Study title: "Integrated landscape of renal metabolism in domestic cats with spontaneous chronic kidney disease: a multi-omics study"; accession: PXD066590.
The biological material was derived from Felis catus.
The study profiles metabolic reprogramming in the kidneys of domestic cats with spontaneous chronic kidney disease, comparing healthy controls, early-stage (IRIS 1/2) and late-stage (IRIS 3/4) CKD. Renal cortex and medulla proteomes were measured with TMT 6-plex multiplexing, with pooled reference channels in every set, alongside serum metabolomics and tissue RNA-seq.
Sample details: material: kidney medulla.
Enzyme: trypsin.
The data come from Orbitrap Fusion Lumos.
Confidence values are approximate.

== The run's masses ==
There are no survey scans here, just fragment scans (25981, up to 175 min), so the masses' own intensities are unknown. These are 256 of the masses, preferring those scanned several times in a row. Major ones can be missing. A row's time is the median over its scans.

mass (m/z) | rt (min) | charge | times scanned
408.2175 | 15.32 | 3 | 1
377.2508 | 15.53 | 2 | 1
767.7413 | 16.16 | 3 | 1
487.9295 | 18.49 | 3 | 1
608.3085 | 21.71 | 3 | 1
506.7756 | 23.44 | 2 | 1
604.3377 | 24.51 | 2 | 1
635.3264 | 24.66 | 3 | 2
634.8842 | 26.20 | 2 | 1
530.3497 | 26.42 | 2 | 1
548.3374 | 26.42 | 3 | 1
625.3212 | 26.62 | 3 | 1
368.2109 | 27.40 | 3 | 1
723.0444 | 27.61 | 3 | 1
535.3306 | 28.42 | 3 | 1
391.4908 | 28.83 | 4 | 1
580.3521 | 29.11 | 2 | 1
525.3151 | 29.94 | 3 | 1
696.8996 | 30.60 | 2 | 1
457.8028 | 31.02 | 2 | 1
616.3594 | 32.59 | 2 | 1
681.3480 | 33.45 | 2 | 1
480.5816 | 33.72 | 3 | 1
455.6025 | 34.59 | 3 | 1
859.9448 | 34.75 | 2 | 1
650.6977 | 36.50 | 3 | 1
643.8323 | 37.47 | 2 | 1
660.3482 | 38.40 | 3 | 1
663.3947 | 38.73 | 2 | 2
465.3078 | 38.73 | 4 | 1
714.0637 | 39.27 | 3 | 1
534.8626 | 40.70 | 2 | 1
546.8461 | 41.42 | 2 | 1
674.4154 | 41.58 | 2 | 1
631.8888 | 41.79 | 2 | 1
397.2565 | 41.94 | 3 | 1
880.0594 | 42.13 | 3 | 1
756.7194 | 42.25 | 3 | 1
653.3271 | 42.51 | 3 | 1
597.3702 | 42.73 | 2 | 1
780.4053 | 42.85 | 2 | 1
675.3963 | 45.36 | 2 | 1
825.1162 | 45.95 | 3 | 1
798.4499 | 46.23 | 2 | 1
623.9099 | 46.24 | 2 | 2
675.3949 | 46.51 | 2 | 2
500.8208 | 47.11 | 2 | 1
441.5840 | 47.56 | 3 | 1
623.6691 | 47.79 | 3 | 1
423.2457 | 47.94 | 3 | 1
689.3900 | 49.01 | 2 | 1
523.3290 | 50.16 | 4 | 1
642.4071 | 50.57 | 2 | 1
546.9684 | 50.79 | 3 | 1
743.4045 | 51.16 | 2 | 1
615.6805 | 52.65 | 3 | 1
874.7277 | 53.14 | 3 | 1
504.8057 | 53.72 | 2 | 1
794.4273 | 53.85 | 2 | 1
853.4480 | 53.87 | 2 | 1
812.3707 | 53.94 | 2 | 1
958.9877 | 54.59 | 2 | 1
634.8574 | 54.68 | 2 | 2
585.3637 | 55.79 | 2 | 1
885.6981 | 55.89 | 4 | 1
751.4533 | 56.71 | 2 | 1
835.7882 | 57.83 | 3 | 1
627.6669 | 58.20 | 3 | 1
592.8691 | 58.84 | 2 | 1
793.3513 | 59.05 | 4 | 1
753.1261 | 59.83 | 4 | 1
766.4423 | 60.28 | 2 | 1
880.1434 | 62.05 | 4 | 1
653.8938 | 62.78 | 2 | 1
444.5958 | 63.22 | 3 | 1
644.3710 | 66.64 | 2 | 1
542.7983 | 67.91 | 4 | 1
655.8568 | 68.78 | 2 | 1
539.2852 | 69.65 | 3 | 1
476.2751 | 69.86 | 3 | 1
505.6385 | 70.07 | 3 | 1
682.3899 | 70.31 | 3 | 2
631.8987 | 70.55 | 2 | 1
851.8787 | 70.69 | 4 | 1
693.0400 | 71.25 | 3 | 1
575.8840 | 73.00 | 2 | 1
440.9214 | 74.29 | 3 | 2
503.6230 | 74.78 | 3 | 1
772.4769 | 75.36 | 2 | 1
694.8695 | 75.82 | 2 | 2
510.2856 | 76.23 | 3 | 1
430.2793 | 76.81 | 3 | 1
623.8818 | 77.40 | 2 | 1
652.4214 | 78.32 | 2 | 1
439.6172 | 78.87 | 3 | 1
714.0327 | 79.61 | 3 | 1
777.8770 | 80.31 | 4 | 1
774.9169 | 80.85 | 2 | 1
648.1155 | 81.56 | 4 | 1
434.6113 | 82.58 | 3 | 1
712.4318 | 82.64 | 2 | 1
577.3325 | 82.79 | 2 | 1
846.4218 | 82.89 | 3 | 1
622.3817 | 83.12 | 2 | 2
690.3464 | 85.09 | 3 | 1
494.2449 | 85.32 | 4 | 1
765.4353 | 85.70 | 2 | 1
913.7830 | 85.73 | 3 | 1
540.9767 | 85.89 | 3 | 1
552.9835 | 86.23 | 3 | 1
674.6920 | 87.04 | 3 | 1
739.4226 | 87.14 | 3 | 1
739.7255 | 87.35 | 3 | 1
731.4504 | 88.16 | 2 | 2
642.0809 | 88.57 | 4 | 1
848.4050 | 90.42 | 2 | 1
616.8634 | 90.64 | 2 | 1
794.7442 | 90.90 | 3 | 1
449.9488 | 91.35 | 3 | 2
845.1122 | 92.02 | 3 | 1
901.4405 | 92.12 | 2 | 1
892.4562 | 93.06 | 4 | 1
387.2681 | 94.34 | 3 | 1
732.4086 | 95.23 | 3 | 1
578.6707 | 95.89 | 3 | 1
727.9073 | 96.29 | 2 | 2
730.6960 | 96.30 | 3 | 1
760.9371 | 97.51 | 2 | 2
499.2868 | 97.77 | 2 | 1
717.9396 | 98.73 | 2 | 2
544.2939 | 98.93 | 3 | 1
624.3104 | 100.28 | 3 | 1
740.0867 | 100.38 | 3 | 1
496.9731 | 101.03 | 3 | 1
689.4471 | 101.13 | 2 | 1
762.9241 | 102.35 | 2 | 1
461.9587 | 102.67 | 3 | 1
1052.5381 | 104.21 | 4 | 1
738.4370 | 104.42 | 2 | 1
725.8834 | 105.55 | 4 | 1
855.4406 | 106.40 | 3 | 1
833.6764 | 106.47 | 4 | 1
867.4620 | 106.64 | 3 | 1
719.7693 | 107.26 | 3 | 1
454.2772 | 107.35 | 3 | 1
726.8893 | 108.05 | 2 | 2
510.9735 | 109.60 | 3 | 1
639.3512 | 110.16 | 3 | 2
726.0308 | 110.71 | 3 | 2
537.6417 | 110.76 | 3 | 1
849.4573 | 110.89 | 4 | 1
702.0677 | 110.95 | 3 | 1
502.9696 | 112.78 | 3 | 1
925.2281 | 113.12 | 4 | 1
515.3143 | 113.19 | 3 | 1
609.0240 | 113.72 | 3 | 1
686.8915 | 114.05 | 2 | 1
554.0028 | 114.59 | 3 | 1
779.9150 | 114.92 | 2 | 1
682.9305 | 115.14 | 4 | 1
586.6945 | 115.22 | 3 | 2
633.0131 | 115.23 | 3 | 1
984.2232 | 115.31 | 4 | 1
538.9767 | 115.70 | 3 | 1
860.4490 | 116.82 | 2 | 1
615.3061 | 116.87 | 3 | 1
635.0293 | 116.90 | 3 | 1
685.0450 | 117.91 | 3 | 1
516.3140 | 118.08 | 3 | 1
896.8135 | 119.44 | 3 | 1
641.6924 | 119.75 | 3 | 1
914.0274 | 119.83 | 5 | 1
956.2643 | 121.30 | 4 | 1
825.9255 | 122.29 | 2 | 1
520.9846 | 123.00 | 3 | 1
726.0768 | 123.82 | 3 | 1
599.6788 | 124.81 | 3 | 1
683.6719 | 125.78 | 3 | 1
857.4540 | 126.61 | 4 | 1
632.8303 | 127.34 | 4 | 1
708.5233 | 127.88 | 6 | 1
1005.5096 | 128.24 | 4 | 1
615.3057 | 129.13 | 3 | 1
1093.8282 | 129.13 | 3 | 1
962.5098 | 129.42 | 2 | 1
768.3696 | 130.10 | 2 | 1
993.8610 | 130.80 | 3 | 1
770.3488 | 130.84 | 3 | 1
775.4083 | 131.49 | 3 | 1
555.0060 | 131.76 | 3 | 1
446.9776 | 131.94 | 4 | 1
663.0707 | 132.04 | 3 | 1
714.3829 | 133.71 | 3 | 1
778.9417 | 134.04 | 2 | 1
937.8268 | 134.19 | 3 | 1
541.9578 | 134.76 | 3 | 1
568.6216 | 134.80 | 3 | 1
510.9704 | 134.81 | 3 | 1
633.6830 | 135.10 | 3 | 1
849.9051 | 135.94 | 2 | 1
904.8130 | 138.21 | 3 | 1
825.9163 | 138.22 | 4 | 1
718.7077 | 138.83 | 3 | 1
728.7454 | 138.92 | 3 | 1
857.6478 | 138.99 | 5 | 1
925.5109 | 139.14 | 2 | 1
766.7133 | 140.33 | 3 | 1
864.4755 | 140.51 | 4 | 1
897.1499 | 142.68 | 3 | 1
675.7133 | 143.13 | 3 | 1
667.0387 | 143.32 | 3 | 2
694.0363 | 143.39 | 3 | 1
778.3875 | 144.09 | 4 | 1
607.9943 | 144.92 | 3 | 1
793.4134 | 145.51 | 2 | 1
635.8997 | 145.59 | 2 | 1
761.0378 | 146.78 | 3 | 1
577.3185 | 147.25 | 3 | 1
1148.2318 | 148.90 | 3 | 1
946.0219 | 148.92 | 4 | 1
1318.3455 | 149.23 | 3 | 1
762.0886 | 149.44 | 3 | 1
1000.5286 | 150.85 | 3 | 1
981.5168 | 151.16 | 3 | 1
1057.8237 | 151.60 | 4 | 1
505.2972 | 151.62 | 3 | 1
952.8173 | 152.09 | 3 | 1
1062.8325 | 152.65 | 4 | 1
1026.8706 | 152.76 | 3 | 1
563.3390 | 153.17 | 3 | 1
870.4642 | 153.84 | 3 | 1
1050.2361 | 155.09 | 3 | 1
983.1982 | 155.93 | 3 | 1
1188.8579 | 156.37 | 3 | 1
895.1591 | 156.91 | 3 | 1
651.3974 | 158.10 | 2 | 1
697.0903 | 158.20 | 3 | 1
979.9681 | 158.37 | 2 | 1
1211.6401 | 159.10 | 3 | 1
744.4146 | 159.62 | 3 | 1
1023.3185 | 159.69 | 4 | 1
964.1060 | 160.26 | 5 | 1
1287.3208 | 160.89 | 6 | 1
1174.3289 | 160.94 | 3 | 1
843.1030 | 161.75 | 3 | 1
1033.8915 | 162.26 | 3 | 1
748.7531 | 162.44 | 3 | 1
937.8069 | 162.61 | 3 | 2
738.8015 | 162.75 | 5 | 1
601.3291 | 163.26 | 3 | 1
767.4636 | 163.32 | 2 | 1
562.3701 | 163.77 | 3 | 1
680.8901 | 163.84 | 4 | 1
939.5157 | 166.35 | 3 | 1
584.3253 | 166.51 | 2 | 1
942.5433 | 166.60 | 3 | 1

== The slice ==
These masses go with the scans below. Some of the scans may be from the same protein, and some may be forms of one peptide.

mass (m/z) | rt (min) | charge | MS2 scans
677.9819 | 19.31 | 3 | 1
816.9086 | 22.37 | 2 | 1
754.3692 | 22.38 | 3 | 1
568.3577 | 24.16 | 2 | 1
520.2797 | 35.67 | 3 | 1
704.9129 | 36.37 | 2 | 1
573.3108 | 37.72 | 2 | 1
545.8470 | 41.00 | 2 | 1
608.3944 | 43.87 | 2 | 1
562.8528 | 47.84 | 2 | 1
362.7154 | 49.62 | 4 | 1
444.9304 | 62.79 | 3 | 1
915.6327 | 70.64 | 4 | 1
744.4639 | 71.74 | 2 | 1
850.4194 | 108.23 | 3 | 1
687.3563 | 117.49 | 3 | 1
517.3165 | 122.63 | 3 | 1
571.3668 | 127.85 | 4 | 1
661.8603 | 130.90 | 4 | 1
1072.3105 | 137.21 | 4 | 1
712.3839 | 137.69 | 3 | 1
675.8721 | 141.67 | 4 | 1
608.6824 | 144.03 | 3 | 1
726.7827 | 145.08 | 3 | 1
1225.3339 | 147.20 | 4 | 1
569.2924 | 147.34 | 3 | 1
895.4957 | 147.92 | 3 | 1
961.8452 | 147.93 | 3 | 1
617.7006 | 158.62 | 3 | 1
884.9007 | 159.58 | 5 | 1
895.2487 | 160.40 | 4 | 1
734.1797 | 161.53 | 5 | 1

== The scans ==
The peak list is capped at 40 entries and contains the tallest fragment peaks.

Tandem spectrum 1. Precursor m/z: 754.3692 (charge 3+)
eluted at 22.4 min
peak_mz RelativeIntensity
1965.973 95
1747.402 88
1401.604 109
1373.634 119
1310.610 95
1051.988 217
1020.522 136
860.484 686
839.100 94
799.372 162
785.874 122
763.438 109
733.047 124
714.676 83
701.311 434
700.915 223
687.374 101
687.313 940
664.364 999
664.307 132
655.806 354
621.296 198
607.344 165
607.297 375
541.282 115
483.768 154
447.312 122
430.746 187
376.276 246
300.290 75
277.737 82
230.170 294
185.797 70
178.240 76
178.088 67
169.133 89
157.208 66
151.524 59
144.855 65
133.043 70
Peak assignments:
m/z 376.276: y1
m/z 447.312: y2
m/z 607.344: y3
m/z 664.364: y4
m/z 763.438: y5
m/z 860.484: y6
m/z 430.746: y6++
m/z 1020.522: y7
m/z 541.282: b5++
m/z 621.296: b6++
m/z 1401.604: b7
m/z 701.311: b7++
m/z 799.372: b9++
m/z 133.043: immonium C(cam)
m/z 230.170: tag ion
Putative peptide: (+229.16)-K(+229.16)SC(+57.02)C(+57.02)SC(+57.02)C(+57.02)PVGC(+57.02)AK(+229.16) [99%]
Protein: Metallothionein (A0ABI7W1D8)

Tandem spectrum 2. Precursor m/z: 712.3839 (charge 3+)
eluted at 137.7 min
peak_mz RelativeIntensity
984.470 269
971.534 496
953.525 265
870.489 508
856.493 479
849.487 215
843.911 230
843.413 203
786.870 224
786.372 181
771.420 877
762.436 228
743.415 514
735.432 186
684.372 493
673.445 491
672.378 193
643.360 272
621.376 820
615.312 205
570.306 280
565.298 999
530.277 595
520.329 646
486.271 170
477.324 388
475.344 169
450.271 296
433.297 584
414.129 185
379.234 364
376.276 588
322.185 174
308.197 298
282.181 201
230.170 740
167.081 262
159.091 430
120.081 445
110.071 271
Peak assignments:
m/z 376.276: y1
m/z 433.297: y2
m/z 520.329: y3
m/z 621.376: y4
m/z 849.487: y6
m/z 530.277: b3
m/z 643.360: b4
m/z 771.420: b5
m/z 870.489: b6
m/z 971.534: b7
m/z 953.525: b7-H2O
m/z 159.091: immonium W
m/z 230.170: tag ion
Putative peptide: (+229.16)-DGQLQVTWEDLTSGK(+229.16) [99%]
Protein: thioredoxin-disulfide reductase (NADPH) (TXNRD2, A0ABI7ZHH9)

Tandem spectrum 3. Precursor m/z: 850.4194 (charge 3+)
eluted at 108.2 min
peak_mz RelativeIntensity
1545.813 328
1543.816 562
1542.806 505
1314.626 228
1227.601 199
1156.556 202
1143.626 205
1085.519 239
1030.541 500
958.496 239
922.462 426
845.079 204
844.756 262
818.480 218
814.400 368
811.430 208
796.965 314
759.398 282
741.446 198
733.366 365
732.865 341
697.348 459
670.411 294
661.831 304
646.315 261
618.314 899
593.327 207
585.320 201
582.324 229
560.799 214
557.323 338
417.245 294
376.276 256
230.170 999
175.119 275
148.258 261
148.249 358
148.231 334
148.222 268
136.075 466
Peak assignments:
m/z 175.119: y1
m/z 417.245: y3
m/z 646.315: y5
m/z 759.398: y6
m/z 922.462: y7
m/z 1085.519: y8
m/z 1156.556: y9
m/z 1227.601: y10
m/z 1314.626: y11
m/z 560.799: b7++
m/z 618.314: b8++
m/z 661.831: b9++
m/z 697.348: b10++
m/z 732.865: b11++
m/z 814.400: b12++
m/z 585.320: b3-NH3
m/z 136.075: immonium Y
m/z 230.170: tag ion
m/z 733.366: b11++ M+1
Putative peptide: (+229.16)-SREYQLNDSAAYYLNDLER [99%]
Protein: Guanine nucleotide-binding protein G(i) subunit alpha-2 (GNAI2, A0ABI8ARD0)

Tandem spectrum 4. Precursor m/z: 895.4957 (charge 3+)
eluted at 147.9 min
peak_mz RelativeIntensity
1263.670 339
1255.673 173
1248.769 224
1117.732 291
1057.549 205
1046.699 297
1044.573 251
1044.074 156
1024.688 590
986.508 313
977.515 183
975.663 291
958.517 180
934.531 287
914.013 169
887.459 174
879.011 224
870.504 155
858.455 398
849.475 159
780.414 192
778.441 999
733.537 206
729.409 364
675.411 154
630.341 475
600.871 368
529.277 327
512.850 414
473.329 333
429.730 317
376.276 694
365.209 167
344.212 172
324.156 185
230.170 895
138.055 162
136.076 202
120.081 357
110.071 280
Peak assignments:
m/z 376.276: y1
m/z 733.537: y2
m/z 975.663: y4
m/z 1046.699: y5
m/z 1117.732: y6
m/z 1248.769: y7
m/z 675.411: y8++
m/z 914.013: y12++
m/z 344.212: b1
m/z 630.341: b4
m/z 729.409: b5
m/z 858.455: b6
m/z 986.508: b7
m/z 1057.549: b8
m/z 958.517: a7
m/z 120.081: immonium F
m/z 230.170: tag ion
Putative peptide: (+229.16)-NATNVEQAFMTMAAEIK(+229.16)K(+229.16) [99%]
Protein: a variant or close relative of small monomeric GTPase (RAB1A, A0ABI7ZMN3)

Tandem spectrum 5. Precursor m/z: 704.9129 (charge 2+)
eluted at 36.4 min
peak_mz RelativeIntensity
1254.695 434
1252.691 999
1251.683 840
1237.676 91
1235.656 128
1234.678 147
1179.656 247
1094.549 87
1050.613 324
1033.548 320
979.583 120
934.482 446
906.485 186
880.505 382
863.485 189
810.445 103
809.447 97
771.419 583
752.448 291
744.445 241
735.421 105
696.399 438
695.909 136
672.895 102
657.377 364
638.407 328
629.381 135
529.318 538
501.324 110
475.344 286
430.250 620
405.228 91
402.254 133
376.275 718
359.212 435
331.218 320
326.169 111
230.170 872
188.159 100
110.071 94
Peak assignments:
m/z 376.275: y1
m/z 475.344: y2
m/z 638.407: y3
m/z 752.448: y4
m/z 880.505: y5
m/z 979.583: y6
m/z 1050.613: y7
m/z 359.212: b1
m/z 430.250: b2
m/z 529.318: b3
m/z 657.377: b4
m/z 771.419: b5
m/z 934.482: b6
m/z 1033.548: b7
m/z 735.421: y4-NH3
m/z 863.485: y5-NH3
m/z 331.218: a1
m/z 402.254: a2
m/z 501.324: a3
m/z 629.381: a4
m/z 906.485: a6
m/z 695.909: precursor-H2O++
m/z 696.399: precursor-NH3++
m/z 230.170: tag ion
Putative peptide: (+229.16)-EAVQNYVK(+229.16) [99%]
Protein: thioredoxin-disulfide reductase (NADPH) (TXNRD2, A0ABI7ZHH9)

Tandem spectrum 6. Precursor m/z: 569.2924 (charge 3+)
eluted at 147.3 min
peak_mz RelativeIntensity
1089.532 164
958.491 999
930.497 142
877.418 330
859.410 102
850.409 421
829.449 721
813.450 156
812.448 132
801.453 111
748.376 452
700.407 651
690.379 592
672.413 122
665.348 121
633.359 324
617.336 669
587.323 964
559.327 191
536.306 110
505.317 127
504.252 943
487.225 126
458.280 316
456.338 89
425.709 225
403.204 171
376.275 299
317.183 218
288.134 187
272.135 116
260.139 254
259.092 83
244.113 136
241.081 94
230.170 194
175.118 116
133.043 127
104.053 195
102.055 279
Peak assignments:
m/z 175.118: y1
m/z 403.204: y3
m/z 504.252: y4
m/z 617.336: y5
m/z 748.376: y6
m/z 877.418: y7
m/z 458.280: b2
m/z 587.323: b3
m/z 700.407: b4
m/z 829.449: b5
m/z 958.491: b6
m/z 1089.532: b7
m/z 272.135: y2-NH3
m/z 487.225: y4-NH3
m/z 859.410: y7-H2O
m/z 559.327: a3
m/z 672.413: a4
m/z 801.453: a5
m/z 930.497: a6
m/z 241.081: EE-H2O internal
m/z 259.092: EE internal
m/z 102.055: immonium E
m/z 104.053: immonium M
m/z 230.170: tag ion
Putative peptide: (+229.16)-IDELEEMLTNNR [99%]
Protein: NADH dehydrogenase [ubiquinone] iron-sulfur protein 2, mitochondrial (NDUFS2, A0ABI7XZL4)

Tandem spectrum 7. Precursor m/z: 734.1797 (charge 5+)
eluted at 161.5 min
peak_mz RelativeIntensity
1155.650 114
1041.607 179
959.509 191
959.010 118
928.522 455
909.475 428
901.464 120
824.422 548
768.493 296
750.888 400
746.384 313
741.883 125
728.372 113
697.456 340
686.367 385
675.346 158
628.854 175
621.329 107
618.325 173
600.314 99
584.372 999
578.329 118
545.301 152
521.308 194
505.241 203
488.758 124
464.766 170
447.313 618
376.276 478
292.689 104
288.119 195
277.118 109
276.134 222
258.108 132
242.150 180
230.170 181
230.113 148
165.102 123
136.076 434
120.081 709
Peak assignments:
m/z 376.276: y1
m/z 447.313: y2
m/z 584.372: y3
m/z 292.689: y3++
m/z 697.456: y4
m/z 768.493: y5
m/z 928.522: y6
m/z 464.766: y6++
m/z 1041.607: y7
m/z 521.308: y7++
m/z 1155.650: y8
m/z 578.329: y8++
m/z 628.854: y9++
m/z 686.367: y10++
m/z 750.888: y11++
m/z 824.422: y12++
m/z 909.475: y14++
m/z 959.010: y15++
m/z 276.134: b2
m/z 505.241: b5
m/z 618.325: b6
m/z 675.346: b7
m/z 746.384: b8
m/z 741.883: y11-H2O++
m/z 600.314: b6-H2O
m/z 728.372: b8-H2O
m/z 230.113: SAA internal
m/z 242.150: LQ internal
m/z 258.108: QE internal
m/z 277.118: FE internal
m/z 288.119: EAS internal
m/z 120.081: immonium F
m/z 136.076: immonium Y
m/z 230.170: tag ion
m/z 959.509: y15++ M+1
Putative peptide: FQSAAIGALQEASEAYLVGLFEDTNLC(+57.02)AIHAK(+229.16) [99%]
Protein: a variant or close relative of Core Histone H2A/H2B/H3 domain-containing protein (A0ABI7YTW4)

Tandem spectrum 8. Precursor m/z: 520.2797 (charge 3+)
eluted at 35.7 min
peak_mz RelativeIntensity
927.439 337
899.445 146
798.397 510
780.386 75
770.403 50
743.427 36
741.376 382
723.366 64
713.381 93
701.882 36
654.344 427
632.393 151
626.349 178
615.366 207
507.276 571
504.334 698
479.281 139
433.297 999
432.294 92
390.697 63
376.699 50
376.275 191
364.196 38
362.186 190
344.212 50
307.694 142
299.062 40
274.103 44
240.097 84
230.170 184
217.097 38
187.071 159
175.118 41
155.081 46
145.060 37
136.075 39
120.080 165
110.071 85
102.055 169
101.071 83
Peak assignments:
m/z 376.275: y1
m/z 433.297: y2
m/z 504.334: y3
m/z 632.393: y4
m/z 344.212: b2
m/z 507.276: b3
m/z 654.344: b4
m/z 741.376: b5
m/z 798.397: b6
m/z 927.439: b7
m/z 615.366: y4-NH3
m/z 743.427: y5-H2O
m/z 723.366: b5-H2O
m/z 780.386: b6-H2O
m/z 479.281: a3
m/z 626.349: a4
m/z 713.381: a5
m/z 770.403: a6
m/z 899.445: a7
m/z 145.060: SG internal
m/z 187.071: GE internal
m/z 274.103: SGE internal
m/z 101.071: immonium Q
m/z 102.055: immonium E
m/z 120.080: immonium F
m/z 136.075: immonium Y
m/z 230.170: tag ion
Putative peptide: (+229.16)-GGYFSGEQAGK(+229.16) [99%]
Protein: Acyl-coenzyme A oxidase (ACOX3, A0ABI7Z2U2)

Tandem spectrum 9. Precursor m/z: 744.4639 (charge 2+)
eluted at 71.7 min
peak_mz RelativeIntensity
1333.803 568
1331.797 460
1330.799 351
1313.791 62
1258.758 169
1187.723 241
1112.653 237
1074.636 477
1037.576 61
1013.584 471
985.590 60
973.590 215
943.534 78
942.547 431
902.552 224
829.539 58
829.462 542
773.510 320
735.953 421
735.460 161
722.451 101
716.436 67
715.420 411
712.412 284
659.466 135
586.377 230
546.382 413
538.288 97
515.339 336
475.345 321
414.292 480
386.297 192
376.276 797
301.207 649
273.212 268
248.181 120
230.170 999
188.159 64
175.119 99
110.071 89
Peak assignments:
m/z 376.276: y1
m/z 475.345: y2
m/z 546.382: y3
m/z 659.466: y4
m/z 773.510: y5
m/z 902.552: y6
m/z 973.590: y7
m/z 1074.636: y8
m/z 1187.723: y9
m/z 301.207: b1
m/z 414.292: b2
m/z 515.339: b3
m/z 586.377: b4
m/z 715.420: b5
m/z 829.462: b6
m/z 942.547: b7
m/z 1013.584: b8
m/z 1112.653: b9
m/z 273.212: a1
m/z 386.297: a2
m/z 985.590: a8
m/z 735.460: precursor-H2O++
m/z 735.953: precursor-NH3++
m/z 230.170: tag ion
Putative peptide: (+229.16)-AITAENLAVK(+229.16) [99%]
Protein: Acetyl-CoA acyltransferase 2 (ACAA2, A0ABI7Y556)

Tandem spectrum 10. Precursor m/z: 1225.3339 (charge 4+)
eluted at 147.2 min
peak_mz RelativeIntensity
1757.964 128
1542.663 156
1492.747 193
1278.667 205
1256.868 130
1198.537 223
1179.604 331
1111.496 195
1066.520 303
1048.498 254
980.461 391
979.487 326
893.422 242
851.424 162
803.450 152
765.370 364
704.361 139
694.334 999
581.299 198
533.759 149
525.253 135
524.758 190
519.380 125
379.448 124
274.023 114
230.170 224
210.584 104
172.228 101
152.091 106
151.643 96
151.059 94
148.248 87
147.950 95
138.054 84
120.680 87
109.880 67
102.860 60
Peak assignments:
m/z 694.334: y5
m/z 765.370: y6
m/z 893.422: y7
m/z 980.461: y8
m/z 1111.496: y9
m/z 1198.537: y10
m/z 1542.663: y14
m/z 704.361: b5
m/z 851.424: b6
m/z 979.487: b7
m/z 1066.520: b8
m/z 1179.604: b9
m/z 1278.667: b10
m/z 1048.498: b8-H2O
m/z 230.170: tag ion
Putative peptide: (+229.16)-LC(+57.02)GSGFQSIVSGC(+57.02)QEIC(+57.02)VK(+229.16)DAEVVLC(+57.02)GGTESMSQAPYC(+57.02)VR at M+1 [90%]
Protein: Acetyl-CoA acyltransferase 2 (ACAA2, A0ABI7Y556)

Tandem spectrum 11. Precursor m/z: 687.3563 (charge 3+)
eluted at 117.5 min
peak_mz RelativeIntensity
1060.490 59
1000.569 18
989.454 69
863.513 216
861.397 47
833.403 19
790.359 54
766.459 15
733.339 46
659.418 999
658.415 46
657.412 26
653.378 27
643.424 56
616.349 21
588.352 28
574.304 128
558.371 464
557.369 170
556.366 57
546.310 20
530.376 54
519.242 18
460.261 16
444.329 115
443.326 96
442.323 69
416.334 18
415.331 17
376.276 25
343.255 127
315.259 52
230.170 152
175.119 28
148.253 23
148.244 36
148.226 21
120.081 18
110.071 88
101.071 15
Peak assignments:
m/z 175.119: y1
m/z 653.378: y5
m/z 766.459: y6
m/z 863.513: y7
m/z 1000.569: y8
m/z 519.242: b2
m/z 733.339: b4
m/z 790.359: b5
m/z 861.397: b6
m/z 989.454: b7
m/z 1060.490: b8
m/z 833.403: a6
m/z 101.071: immonium Q
m/z 110.071: immonium H
m/z 120.081: immonium F
m/z 230.170: tag ion
Putative peptide: (+229.16)-C(+57.02)EVN(+0.98)GAQAHPLFAFLR [98%]
Protein: Glutathione peroxidase (GPX1, A0ABI7ZUJ8)

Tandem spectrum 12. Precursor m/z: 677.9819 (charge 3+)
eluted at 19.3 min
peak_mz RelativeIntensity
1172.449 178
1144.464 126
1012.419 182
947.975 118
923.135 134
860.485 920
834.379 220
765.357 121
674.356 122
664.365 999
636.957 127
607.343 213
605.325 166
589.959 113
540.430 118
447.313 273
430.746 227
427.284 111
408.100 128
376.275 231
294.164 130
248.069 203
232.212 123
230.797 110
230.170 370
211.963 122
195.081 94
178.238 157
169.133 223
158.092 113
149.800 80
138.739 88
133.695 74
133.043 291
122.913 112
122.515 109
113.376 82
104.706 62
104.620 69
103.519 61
Relative to scan 1, this peptide measures about 229.16 Da lighter. Shared peaks include scan 1's y1, y2, y3, y4, y6 and y6++. Moved by the same mass: that scan's b7 to 1172.449.
Peak assignments:
m/z 376.275: y1
m/z 447.313: y2
m/z 607.343: y3
m/z 664.365: y4
m/z 860.485: y6
m/z 430.746: y6++
m/z 605.325: b3
m/z 765.357: b4
m/z 1012.419: b6
m/z 1172.449: b7
m/z 427.284: b2-H2O
m/z 294.164: b3-H2O++
m/z 834.379: b5-H2O
m/z 248.069: SC(+57.02) internal
m/z 408.100: SC(+57.02)C(+57.02) internal
m/z 133.043: immonium C(cam)
m/z 230.170: tag ion
Putative peptide: K(+229.16)SC(+57.02)C(+57.02)SC(+57.02)C(+57.02)PVGC(+57.02)AK(+229.16) [75%] / (+229.16)-KSC(+57.02)C(+57.02)SC(+57.02)C(+57.02)PVGC(+57.02)AK(+229.16) [20%]
The peaks do not settle the modification site.
Protein: Metallothionein (A0ABI7W1D8)

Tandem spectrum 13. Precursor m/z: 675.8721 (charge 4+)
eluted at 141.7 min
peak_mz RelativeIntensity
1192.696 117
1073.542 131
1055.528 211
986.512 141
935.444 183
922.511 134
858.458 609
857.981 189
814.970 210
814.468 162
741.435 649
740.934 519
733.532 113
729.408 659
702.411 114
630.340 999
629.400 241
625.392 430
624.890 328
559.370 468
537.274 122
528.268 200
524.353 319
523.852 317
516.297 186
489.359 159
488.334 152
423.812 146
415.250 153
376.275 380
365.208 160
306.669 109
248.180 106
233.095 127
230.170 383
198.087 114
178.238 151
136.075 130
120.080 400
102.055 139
Peak assignments:
m/z 376.275: y1
m/z 733.532: y2
m/z 423.812: y3++
m/z 488.334: y4++
m/z 523.852: y5++
m/z 559.370: y6++
m/z 624.890: y7++
m/z 740.934: y9++
m/z 814.468: y10++
m/z 857.981: y11++
m/z 415.250: b2
m/z 516.297: b3
m/z 630.340: b4
m/z 729.408: b5
m/z 858.458: b6
m/z 986.512: b7
m/z 1073.542: b8
m/z 1055.528: b8-H2O
m/z 233.095: MT internal
m/z 102.055: immonium E
m/z 120.080: immonium F
m/z 230.170: tag ion
m/z 524.353: y5++ M+1
m/z 625.392: y7++ M+1
m/z 741.435: y9++ M+1
m/z 814.970: y10++ M+1
Putative peptide: (+229.16)-NATNVEQSFMTMAAEIK(+229.16)K(+229.16) [99%]
Protein: small monomeric GTPase (RAB1A, A0ABI7ZMN3)

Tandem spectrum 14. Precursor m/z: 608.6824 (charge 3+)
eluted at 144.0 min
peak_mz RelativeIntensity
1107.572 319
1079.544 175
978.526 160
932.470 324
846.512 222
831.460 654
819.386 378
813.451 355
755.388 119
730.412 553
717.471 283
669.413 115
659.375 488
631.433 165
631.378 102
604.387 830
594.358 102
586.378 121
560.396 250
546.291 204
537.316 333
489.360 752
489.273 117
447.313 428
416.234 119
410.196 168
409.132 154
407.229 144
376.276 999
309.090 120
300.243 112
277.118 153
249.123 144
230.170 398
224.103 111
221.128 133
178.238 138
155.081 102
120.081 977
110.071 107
Peak assignments:
m/z 376.276: y1
m/z 489.360: y2
m/z 604.387: y3
m/z 717.471: y4
m/z 846.512: y5
m/z 489.273: b2
m/z 546.291: b3
m/z 659.375: b4
m/z 730.412: b5
m/z 831.460: b6
m/z 978.526: b7
m/z 1107.572: b8
m/z 586.378: y3-H2O
m/z 813.451: b6-H2O
m/z 631.378: a4
m/z 221.128: TF-CO internal
m/z 249.123: TF internal
m/z 277.118: FE internal
m/z 120.081: immonium F
m/z 230.170: tag ion
Putative peptide: (+229.16)-VC(+57.02)GLATFEIDLK(+229.16) [99%]
Protein: Density-regulated protein (CZIB, A0ABI7YPF8)

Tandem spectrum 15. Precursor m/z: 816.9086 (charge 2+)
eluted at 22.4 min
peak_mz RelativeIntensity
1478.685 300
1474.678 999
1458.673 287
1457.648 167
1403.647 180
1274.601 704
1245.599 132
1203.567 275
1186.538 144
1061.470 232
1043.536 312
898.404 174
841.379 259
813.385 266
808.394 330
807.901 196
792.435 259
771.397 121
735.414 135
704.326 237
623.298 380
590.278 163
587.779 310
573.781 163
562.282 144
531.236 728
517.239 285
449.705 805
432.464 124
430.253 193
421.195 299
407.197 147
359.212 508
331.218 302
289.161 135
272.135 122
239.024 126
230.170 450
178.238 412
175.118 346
Peak assignments:
m/z 175.118: y1
m/z 289.161: y2
m/z 735.414: y6
m/z 792.435: y7
m/z 1043.536: y10
m/z 1203.567: y11
m/z 1274.601: y12
m/z 359.212: b1
m/z 430.253: b2
m/z 590.278: b3
m/z 704.326: b5
m/z 841.379: b6
m/z 421.195: b6++
m/z 898.404: b7
m/z 449.705: b7++
m/z 1061.470: b8
m/z 531.236: b8++
m/z 587.779: b9++
m/z 623.298: b10++
m/z 272.135: y2-NH3
m/z 1186.538: y11-NH3
m/z 331.218: a1
m/z 562.282: a3
m/z 813.385: a6
m/z 807.901: precursor-H2O++
m/z 808.394: precursor-NH3++
m/z 230.170: tag ion
Putative peptide: (+229.16)-EAC(+57.02)GGHGYLAVNR [99%]
Protein: Acyl-coenzyme A oxidase (ACOX3, A0ABI7Z2U2)

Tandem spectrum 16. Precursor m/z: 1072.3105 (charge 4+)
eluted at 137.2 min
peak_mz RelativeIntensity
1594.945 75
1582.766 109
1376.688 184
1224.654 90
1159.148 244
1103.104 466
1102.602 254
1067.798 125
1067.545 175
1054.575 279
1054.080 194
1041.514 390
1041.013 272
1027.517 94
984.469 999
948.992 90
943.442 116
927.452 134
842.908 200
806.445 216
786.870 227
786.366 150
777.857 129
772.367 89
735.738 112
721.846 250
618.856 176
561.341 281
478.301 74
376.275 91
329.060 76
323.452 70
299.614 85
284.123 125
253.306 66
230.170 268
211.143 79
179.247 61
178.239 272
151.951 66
Peak assignments: nothing assigned
Putative peptide: none found

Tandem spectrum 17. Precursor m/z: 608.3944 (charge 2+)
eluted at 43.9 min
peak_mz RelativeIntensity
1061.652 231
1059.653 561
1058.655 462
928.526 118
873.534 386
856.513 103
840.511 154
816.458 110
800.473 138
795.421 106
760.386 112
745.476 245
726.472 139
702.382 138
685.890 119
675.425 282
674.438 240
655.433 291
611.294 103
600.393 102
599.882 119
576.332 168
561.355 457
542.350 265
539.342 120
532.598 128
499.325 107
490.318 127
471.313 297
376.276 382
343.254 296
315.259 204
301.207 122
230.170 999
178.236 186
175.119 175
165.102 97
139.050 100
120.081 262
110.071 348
Peak assignments:
m/z 376.276: y1
m/z 490.318: y2
m/z 561.355: y3
m/z 674.438: y4
m/z 745.476: y5
m/z 873.534: y6
m/z 343.254: b1
m/z 471.313: b2
m/z 542.350: b3
m/z 655.433: b4
m/z 726.472: b5
m/z 840.511: b6
m/z 856.513: y6-NH3
m/z 315.259: a1
m/z 599.882: precursor-NH3++
m/z 230.170: tag ion
Putative peptide: (+229.16)-IQAIANK(+229.16) [99%]
Protein: D-beta-hydroxybutyrate dehydrogenase, mitochondrial (BDH1, A0ABI7XA18)

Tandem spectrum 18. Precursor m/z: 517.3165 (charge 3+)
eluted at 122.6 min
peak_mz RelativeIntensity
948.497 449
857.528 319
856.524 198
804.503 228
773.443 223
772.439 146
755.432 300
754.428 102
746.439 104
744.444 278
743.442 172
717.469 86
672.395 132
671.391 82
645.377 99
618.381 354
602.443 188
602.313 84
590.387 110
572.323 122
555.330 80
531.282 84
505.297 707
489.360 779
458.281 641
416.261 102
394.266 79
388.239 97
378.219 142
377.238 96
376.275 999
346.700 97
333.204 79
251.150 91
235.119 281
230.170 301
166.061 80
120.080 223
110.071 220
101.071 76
Peak assignments:
m/z 376.275: y1
m/z 489.360: y2
m/z 602.443: y3
m/z 717.469: y4
m/z 804.503: y5
m/z 377.238: b1
m/z 505.297: b2
m/z 618.381: b3
m/z 746.439: b4
m/z 948.497: b6
m/z 590.387: a3
m/z 101.071: immonium Q
m/z 120.080: immonium F
m/z 230.170: tag ion
Putative peptide: (+229.16)-FQLQSDLLK(+229.16) [99%]
Protein: Aldose 1-epimerase (GALM, A0ABI7YSR3)
Another precursor seems to contribute: (+229.16)-LDPHLVLDQLR/3 at m/z 516.64, with y3 416.261, b2 458.281, b3 555.330, y6 743.442, y7 856.524

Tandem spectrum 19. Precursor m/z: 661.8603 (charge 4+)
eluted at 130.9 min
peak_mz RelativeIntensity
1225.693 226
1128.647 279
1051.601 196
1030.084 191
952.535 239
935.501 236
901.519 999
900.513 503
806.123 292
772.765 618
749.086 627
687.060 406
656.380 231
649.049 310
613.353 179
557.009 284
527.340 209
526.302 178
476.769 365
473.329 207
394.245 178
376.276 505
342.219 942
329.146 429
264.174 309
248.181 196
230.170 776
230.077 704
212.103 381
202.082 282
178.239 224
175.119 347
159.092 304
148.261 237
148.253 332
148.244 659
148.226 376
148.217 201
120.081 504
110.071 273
Peak assignments:
m/z 175.119: y1
m/z 527.340: y4
m/z 264.174: y4++
m/z 342.219: y6++
m/z 952.535: y9
m/z 476.769: y9++
m/z 1051.601: y10
m/z 526.302: y10++
m/z 656.380: y12++
m/z 557.009: y13+++
m/z 649.049: y15+++
m/z 1030.084: y16++
m/z 687.060: y16+++
m/z 749.086: y17+++
m/z 772.765: y18+++
m/z 230.077: b2
m/z 329.146: b3
m/z 935.501: y9-NH3
m/z 202.082: a2
m/z 120.081: immonium F
m/z 159.092: immonium W
m/z 230.170: tag ion
Putative peptide: NDVAWNFEK(+229.16)FLVGPDGVPVRR [99%]
Protein: Glutathione peroxidase (GPX1, A0ABI7ZUJ8)

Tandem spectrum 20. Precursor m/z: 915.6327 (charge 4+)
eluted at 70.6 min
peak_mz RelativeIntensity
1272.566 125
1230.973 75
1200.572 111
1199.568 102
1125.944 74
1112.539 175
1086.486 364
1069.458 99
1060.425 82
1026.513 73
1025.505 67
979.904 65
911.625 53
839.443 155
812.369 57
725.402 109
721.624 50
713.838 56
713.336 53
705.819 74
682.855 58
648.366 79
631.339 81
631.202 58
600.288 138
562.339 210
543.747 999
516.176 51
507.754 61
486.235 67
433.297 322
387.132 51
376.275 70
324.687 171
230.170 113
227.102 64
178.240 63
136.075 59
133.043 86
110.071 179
Peak assignments: nothing assigned
Putative peptide: no reliable match
Part of the spectrum fits: (+229.16)-RFDYC(+57.02)DIPEC(+57.02)EDEC(+57.02)MHC(+57.02)SGENYEGK(+229.16)/4 at m/z 915.38, with y1 376.275, y2 433.297, y3 562.339, b3 648.366, y4 725.402, y5 839.443, y7 1025.505, b6 1086.486, y8 1112.539, b7 1199.568, y9 1272.566

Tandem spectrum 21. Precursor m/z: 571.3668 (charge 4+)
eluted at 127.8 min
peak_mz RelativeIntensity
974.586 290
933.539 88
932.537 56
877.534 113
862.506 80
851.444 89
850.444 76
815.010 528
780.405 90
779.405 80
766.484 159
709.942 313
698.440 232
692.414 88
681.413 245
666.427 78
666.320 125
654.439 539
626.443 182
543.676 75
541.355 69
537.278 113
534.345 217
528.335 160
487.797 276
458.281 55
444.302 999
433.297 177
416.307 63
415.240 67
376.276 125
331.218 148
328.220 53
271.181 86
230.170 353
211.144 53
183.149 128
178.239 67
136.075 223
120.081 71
Peak assignments:
m/z 376.276: y1
m/z 433.297: y2
m/z 534.345: y3
m/z 681.413: y4
m/z 877.534: y6
m/z 974.586: y7
m/z 487.797: y7++
m/z 666.427: y8++
m/z 709.942: y9++
m/z 766.484: y10++
m/z 815.010: y11++
m/z 543.676: y11+++
m/z 331.218: b1
m/z 444.302: b2
m/z 541.355: b3
m/z 654.439: b4
m/z 416.307: a2
m/z 626.443: a4
m/z 183.149: IP-CO internal
m/z 211.144: IP internal
m/z 120.081: immonium F
m/z 230.170: tag ion
Putative peptide: (+229.16)-TIPIPISK(+229.16)PPVFTGK(+229.16) [99%]
Protein: Dihydrolipoamide acetyltransferase component of pyruvate dehydrogenase complex (DBT, A0ABI7YYP4)
Another precursor seems to contribute: (+229.16)-ALNLGYALEYAQR/3 at m/z 570.98, with b3 528.335, y4 537.278, y5 666.320, b5 698.440, y6 779.405, y7 850.444, b7 932.537

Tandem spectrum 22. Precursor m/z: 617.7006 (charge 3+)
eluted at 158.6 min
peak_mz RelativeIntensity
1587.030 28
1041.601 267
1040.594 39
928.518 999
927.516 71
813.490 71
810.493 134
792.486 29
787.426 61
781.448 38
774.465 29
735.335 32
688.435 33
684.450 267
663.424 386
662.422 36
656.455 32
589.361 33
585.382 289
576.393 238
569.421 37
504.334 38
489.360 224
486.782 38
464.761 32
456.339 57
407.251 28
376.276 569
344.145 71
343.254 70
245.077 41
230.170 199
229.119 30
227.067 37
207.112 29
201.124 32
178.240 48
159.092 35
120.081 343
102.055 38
Peak assignments:
m/z 376.276: y1
m/z 489.360: y2
m/z 576.393: y3
m/z 663.424: y4
m/z 810.493: y5
m/z 343.254: b1
m/z 456.339: b2
m/z 585.382: b3
m/z 684.450: b4
m/z 813.490: b5
m/z 928.518: b6
m/z 1041.601: b7
m/z 792.486: y5-H2O
m/z 656.455: a4
m/z 201.124: SL internal
m/z 227.067: ED-H2O internal
m/z 229.119: EV internal
m/z 245.077: ED internal
m/z 344.145: VED internal
m/z 102.055: immonium E
m/z 120.081: immonium F
m/z 230.170: tag ion
Putative peptide: (+229.16)-ILEVEDLFSSLK(+229.16) [99%]
Protein: Protein PALS1 (PALS1, A0ABI8AA53)

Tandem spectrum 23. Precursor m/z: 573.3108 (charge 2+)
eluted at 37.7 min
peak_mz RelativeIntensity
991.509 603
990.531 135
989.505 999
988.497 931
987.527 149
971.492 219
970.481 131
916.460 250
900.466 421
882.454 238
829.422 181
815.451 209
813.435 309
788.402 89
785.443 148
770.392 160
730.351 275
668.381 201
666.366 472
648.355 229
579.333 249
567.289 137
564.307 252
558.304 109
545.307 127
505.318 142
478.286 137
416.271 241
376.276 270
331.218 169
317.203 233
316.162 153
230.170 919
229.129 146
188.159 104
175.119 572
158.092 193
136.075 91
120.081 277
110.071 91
Peak assignments:
m/z 175.119: y1
m/z 567.289: y5
m/z 730.351: y6
m/z 829.422: y7
m/z 317.203: b1
m/z 416.271: b2
m/z 579.333: b3
m/z 666.366: b4
m/z 813.435: b5
m/z 900.466: b6
m/z 158.092: y1-NH3
m/z 229.129: y2-NH3
m/z 316.162: y3-NH3
m/z 648.355: b4-H2O
m/z 882.454: b6-H2O
m/z 785.443: a5
m/z 564.307: precursor-H2O++
m/z 120.081: immonium F
m/z 136.075: immonium Y
m/z 230.170: tag ion
Putative peptide: (+229.16)-SVYSFSAR [99%]
Protein: Glutathione peroxidase (GPX1, A0ABI7ZUJ8)

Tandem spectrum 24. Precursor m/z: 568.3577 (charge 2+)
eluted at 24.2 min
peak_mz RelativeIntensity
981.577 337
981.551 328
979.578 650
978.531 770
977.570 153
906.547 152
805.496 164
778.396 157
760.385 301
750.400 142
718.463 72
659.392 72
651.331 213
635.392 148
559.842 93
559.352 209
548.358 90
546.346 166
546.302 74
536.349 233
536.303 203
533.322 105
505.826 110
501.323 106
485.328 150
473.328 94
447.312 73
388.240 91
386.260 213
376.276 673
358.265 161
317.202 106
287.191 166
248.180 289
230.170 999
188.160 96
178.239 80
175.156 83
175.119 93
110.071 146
Peak assignments:
m/z 376.276: y1
m/z 447.312: y2
m/z 548.358: y3
m/z 635.392: y4
m/z 805.496: y6
m/z 388.240: b2
m/z 501.323: b3
m/z 358.265: y1-H2O
m/z 473.328: a3
m/z 559.352: precursor-H2O++
m/z 559.842: precursor-NH3++
m/z 230.170: tag ion
Putative peptide: (+229.16)-TGISTAK(+229.16) [99%]
Protein: Carnitine O-palmitoyltransferase 2, mitochondrial (CPT2, A0ABI7ZFN6)

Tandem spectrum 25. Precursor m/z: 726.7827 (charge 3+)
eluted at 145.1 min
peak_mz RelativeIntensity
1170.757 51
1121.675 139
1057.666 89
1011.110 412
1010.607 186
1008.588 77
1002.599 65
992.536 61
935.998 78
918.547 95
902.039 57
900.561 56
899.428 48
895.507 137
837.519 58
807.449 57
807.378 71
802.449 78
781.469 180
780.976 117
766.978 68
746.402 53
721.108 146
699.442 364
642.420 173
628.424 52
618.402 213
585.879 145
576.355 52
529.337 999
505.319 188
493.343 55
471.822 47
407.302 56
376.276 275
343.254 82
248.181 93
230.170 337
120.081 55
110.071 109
Peak assignments:
m/z 376.276: y1
m/z 505.319: y2
m/z 618.402: y3
m/z 781.469: y4
m/z 895.507: y5
m/z 1008.588: y6
m/z 1121.675: y7
m/z 918.547: y11++
m/z 343.254: b1
m/z 407.302: b3++
m/z 471.822: b4++
m/z 1057.666: b5
m/z 529.337: b5++
m/z 1170.757: b6
m/z 585.879: b6++
m/z 642.420: b7++
m/z 699.442: b8++
m/z 780.976: b9++
m/z 837.519: b10++
m/z 902.039: b11++
m/z 721.108: precursor-NH3+++
m/z 230.170: tag ion
Putative peptide: (+229.16)-ILK(+229.16)EDILNYLEK(+229.16) [99%]
Protein: Dihydrolipoamide acetyltransferase component of pyruvate dehydrogenase complex (DBT, A0ABI7YYP4)

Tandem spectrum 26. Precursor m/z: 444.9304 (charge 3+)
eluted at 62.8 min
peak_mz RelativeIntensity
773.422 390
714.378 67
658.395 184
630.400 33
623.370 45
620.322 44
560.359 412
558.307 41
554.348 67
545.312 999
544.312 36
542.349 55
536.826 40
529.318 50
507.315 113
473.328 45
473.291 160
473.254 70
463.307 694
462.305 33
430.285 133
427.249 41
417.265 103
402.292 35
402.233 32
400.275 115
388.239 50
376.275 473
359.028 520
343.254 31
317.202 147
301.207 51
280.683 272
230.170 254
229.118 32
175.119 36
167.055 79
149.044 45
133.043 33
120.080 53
Peak assignments:
m/z 376.275: y1
m/z 463.307: y2
m/z 560.359: y3
m/z 280.683: y3++
m/z 317.202: b1
m/z 430.285: b2
m/z 545.312: b3
m/z 658.395: b4
m/z 773.422: b5
m/z 542.349: y3-H2O
m/z 402.292: a2
m/z 630.400: a4
m/z 229.118: LD internal
m/z 230.170: tag ion
Putative peptide: (+229.16)-SLDLDPSK(+229.16) [99%]
Protein: Acetyl-CoA acyltransferase 2 (ACAA2, A0ABI7Y556)

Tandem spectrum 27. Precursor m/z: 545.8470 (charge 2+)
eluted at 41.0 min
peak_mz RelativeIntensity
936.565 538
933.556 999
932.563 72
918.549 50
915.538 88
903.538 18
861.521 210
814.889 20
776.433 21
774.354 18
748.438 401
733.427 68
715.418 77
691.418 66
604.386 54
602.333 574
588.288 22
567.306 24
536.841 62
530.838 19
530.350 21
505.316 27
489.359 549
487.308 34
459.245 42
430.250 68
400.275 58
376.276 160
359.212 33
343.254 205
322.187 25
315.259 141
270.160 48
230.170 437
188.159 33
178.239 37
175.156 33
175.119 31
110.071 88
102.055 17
Peak assignments: nothing assigned
Putative peptide: no peptide assigned

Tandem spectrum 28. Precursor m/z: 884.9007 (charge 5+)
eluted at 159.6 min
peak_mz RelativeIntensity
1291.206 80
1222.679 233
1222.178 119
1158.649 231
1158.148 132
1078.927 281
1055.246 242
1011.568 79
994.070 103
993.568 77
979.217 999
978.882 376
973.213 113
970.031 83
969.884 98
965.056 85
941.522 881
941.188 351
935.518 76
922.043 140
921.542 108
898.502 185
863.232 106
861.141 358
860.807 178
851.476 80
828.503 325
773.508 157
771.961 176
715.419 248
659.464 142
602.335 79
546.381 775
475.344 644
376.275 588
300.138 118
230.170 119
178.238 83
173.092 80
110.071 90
Compared with scan 9, the neutral mass is about 2932.55 Da heavier. The peaks in common include that scan's y1, y2, y3, y4 and y5.
Peak assignments:
m/z 376.275: y1
m/z 475.344: y2
m/z 546.381: y3
m/z 659.464: y4
m/z 773.508: y5
m/z 602.335: b4
m/z 715.419: b5
m/z 771.961: b10++
m/z 828.503: b11++
m/z 921.542: b12++
m/z 965.056: b13++
m/z 993.568: b14++
m/z 1158.148: b17++
m/z 1222.178: b18++
m/z 860.807: b19+++
m/z 898.502: b20+++
m/z 941.188: b21+++
m/z 978.882: b22+++
m/z 173.092: TA internal
m/z 300.138: PMA internal
m/z 110.071: immonium H
m/z 230.170: tag ion
m/z 861.141: b19+++ M+1
m/z 922.043: b12++ M+1
m/z 941.522: b21+++ M+1
m/z 979.217: b22+++ M+1
m/z 994.070: b14++ M+1
m/z 1158.649: b17++ M+1
m/z 1222.679: b18++ M+1
Putative peptide: (+229.16)-LGSDLK(+229.16)LEDILWSGLTDQHIQLPMAITAENLAVK(+229.16) [99%]
Protein: Acetyl-CoA acyltransferase 2 (ACAA2, A0ABI7Y556)

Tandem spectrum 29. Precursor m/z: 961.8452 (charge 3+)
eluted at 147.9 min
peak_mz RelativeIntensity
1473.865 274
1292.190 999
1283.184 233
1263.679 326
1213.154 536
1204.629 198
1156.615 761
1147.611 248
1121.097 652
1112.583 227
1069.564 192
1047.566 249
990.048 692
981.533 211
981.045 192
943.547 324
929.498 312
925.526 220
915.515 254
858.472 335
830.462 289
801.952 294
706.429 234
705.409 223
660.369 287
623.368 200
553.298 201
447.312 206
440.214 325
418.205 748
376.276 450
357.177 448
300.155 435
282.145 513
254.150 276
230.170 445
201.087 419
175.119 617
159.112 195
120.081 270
Peak assignments:
m/z 376.276: y1
m/z 447.312: y2
m/z 705.409: y5
m/z 929.498: y7
m/z 830.462: b5
m/z 943.547: b6
m/z 120.081: immonium F
m/z 230.170: tag ion
Putative peptide: (+229.16)-ILNMEIFGC(+57.02)FAVTEVSHGSNAK(+229.16) at M+1 [75%]
Protein: Acyl-coenzyme A oxidase (ACOX3, A0ABI7Z2U2), if the peptide is right

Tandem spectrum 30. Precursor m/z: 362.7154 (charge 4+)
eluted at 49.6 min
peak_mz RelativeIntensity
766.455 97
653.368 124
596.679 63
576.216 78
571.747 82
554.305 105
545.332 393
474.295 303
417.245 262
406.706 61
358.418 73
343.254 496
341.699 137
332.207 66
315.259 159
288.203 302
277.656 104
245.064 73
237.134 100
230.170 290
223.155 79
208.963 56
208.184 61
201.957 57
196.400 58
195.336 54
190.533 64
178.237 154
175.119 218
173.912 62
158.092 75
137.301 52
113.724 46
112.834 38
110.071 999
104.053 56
Peak assignments:
m/z 175.119: y1
m/z 288.203: y2
m/z 417.245: y3
m/z 554.305: y4
m/z 277.656: y4++
m/z 653.368: y5
m/z 766.455: y6
m/z 343.254: b1
m/z 474.295: b2
m/z 545.332: b3
m/z 341.699: b4++
m/z 158.092: y1-NH3
m/z 315.259: a1
m/z 237.134: VH internal
m/z 104.053: immonium M
m/z 110.071: immonium H
m/z 230.170: tag ion
Putative peptide: (+229.16)-IMAHLVHELR [99%]
Protein: Acetyl-CoA acyltransferase 2 (ACAA2, A0ABI7Y556)

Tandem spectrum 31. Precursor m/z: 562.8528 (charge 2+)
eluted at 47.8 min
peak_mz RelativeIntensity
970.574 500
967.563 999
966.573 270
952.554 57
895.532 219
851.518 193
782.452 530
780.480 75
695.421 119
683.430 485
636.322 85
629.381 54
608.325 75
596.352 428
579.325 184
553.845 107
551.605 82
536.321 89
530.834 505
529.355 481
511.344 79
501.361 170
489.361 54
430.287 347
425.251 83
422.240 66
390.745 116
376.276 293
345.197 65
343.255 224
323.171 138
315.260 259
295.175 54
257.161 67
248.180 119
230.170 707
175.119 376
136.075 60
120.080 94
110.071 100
Peak assignments:
m/z 175.119: y1
m/z 596.352: y6
m/z 695.421: y7
m/z 782.452: y8
m/z 343.255: b1
m/z 430.287: b2
m/z 529.355: b3
m/z 683.430: b5
m/z 780.480: b6
m/z 851.518: b7
m/z 257.161: y2-NH3
m/z 425.251: y4-NH3
m/z 579.325: y6-NH3
m/z 511.344: b3-H2O
m/z 315.260: a1
m/z 501.361: a3
m/z 553.845: precursor-H2O++
m/z 323.171: PGPA internal
m/z 422.240: PGPAV internal
m/z 230.170: tag ion
Putative peptide: (+229.16)-ISVPGPAVR [99%]
Protein: Succinyl-CoA:glutarate-CoA transferase (SUGCT, A0ABI7XEL0)

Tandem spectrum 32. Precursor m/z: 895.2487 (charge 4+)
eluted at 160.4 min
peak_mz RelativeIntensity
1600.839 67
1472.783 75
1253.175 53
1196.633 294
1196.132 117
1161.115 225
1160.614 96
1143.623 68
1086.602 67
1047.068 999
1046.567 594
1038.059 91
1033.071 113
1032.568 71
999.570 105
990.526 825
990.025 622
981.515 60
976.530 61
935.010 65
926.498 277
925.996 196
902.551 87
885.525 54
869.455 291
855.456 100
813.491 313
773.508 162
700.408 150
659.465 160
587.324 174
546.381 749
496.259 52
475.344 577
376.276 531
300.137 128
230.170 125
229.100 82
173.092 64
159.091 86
Against scan 28, the neutral mass is about 842.50 Da lighter. The peaks in common include that scan's y1, y2, y3, y4 and y5.
Peak assignments:
m/z 376.276: y1
m/z 475.344: y2
m/z 546.381: y3
m/z 659.465: y4
m/z 773.508: y5
m/z 902.551: y6
m/z 587.324: b3
m/z 700.408: b4
m/z 813.491: b5
m/z 999.570: b6
m/z 1086.602: b7
m/z 1143.623: b8
m/z 1472.783: b11
m/z 1600.839: b12
m/z 869.455: b13++
m/z 925.996: b14++
m/z 990.025: b15++
m/z 1046.567: b16++
m/z 1160.614: b18++
m/z 1196.132: b19++
m/z 885.525: y6-NH3
m/z 981.515: b15-NH3++
m/z 1038.059: b16-NH3++
m/z 173.092: TA internal
m/z 229.100: PM internal
m/z 300.137: PMA internal
m/z 159.091: immonium W
m/z 230.170: tag ion
m/z 926.498: b14++ M+1
m/z 990.526: b15++ M+1
m/z 1047.068: b16++ M+1
m/z 1161.115: b18++ M+1
m/z 1196.633: b19++ M+1
Putative peptide: (+229.16)-LEDILWSGLTDQHIQLPMAITAENLAVK(+229.16) [99%]
Protein: Acetyl-CoA acyltransferase 2 (ACAA2, A0ABI7Y556)

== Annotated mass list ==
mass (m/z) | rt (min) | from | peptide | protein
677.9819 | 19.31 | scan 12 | K(+229.16)SC(+57.02)C(+57.02)SC(+57.02)C(+57.02)PVGC(+57.02)AK(+229.16) (site uncertain) | Metallothionein (A0ABI7W1D8)
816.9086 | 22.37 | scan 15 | (+229.16)-EAC(+57.02)GGHGYLAVNR | ACOX3
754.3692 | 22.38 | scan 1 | (+229.16)-K(+229.16)SC(+57.02)C(+57.02)SC(+57.02)C(+57.02)PVGC(+57.02)AK(+229.16) | Metallothionein (A0ABI7W1D8)
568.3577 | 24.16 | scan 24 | (+229.16)-TGISTAK(+229.16) | CPT2
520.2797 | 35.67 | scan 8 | (+229.16)-GGYFSGEQAGK(+229.16) | ACOX3
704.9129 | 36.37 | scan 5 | (+229.16)-EAVQNYVK(+229.16) | TXNRD2
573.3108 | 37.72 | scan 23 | (+229.16)-SVYSFSAR | GPX1
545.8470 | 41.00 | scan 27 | unknown | -
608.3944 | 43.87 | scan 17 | (+229.16)-IQAIANK(+229.16) | BDH1
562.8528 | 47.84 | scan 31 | (+229.16)-ISVPGPAVR | SUGCT
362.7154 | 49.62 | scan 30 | (+229.16)-IMAHLVHELR | ACAA2
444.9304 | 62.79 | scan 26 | (+229.16)-SLDLDPSK(+229.16) | ACAA2
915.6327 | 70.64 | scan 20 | unknown | -
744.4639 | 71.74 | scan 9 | (+229.16)-AITAENLAVK(+229.16) | ACAA2
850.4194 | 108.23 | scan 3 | (+229.16)-SREYQLNDSAAYYLNDLER | GNAI2
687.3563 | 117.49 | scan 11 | (+229.16)-C(+57.02)EVN(+0.98)GAQAHPLFAFLR | GPX1
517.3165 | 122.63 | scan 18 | (+229.16)-FQLQSDLLK(+229.16) | GALM
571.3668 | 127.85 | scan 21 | (+229.16)-TIPIPISK(+229.16)PPVFTGK(+229.16) | DBT
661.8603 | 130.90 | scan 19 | NDVAWNFEK(+229.16)FLVGPDGVPVRR | GPX1
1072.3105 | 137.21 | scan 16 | unknown | -
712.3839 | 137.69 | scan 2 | (+229.16)-DGQLQVTWEDLTSGK(+229.16) | TXNRD2
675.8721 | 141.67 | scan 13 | (+229.16)-NATNVEQSFMTMAAEIK(+229.16)K(+229.16) | RAB1A
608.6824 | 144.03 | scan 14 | (+229.16)-VC(+57.02)GLATFEIDLK(+229.16) | CZIB
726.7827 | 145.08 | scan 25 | (+229.16)-ILK(+229.16)EDILNYLEK(+229.16) | DBT
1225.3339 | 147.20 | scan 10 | (+229.16)-LC(+57.02)GSGFQSIVSGC(+57.02)QEIC(+57.02)VK(+229.16)DAEVVLC(+57.02)GGTESMSQAPYC(+57.02)VR at M+1 | ACAA2
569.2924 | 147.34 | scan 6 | (+229.16)-IDELEEMLTNNR | NDUFS2
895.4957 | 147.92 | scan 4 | (+229.16)-NATNVEQAFMTMAAEIK(+229.16)K(+229.16) | a variant or close relative of RAB1A
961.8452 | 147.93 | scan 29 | (+229.16)-ILNMEIFGC(+57.02)FAVTEVSHGSNAK(+229.16) at M+1 (uncertain) | ACOX3, if the peptide is right
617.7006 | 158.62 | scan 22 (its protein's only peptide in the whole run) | (+229.16)-ILEVEDLFSSLK(+229.16) | PALS1 (rests on one peptide)
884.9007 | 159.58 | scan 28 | (+229.16)-LGSDLK(+229.16)LEDILWSGLTDQHIQLPMAITAENLAVK(+229.16) | ACAA2
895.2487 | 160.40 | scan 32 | (+229.16)-LEDILWSGLTDQHIQLPMAITAENLAVK(+229.16) | ACAA2
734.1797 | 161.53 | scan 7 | FQSAAIGALQEASEAYLVGLFEDTNLC(+57.02)AIHAK(+229.16) | a variant or close relative of Core Histone H2A/H2B/H3 domain-containing protein (A0ABI7YTW4)

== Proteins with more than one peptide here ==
- Scans 2 and 5: 2 peptides of thioredoxin-disulfide reductase (NADPH) (TXNRD2, A0ABI7ZHH9). These scans cover residues 106-113 and 265-279 of its 498 residues.
- Scans 4 and 13: 2 peptides of small monomeric GTPase (RAB1A, A0ABI7ZMN3) or of its close relatives.
- Scans 8 and 15: 2 peptides of Acyl-coenzyme A oxidase (ACOX3, A0ABI7Z2U2). These scans cover residues 424-436 and 610-620 of its 700 residues. Scan 29 may belong here too.
- Scans 9, 10, 26, 28, 30 and 32: 6 peptides of Acetyl-CoA acyltransferase 2 (ACAA2, A0ABI7Y556). These scans cover residues 91-130, 138-171, 333-340 and 361-370 of its 397 residues.
- Scans 11, 19 and 23: 3 peptides of Glutathione peroxidase (GPX1, A0ABI7ZUJ8). These scans cover residues 18-25, 117-132 and 160-180 of its 205 residues.
- Scans 21 and 25: 2 peptides of Dihydrolipoamide acetyltransferase component of pyruvate dehydrogenase complex (DBT, A0ABI7YYP4). These scans cover residues 207-218 and 243-257 of its 489 residues.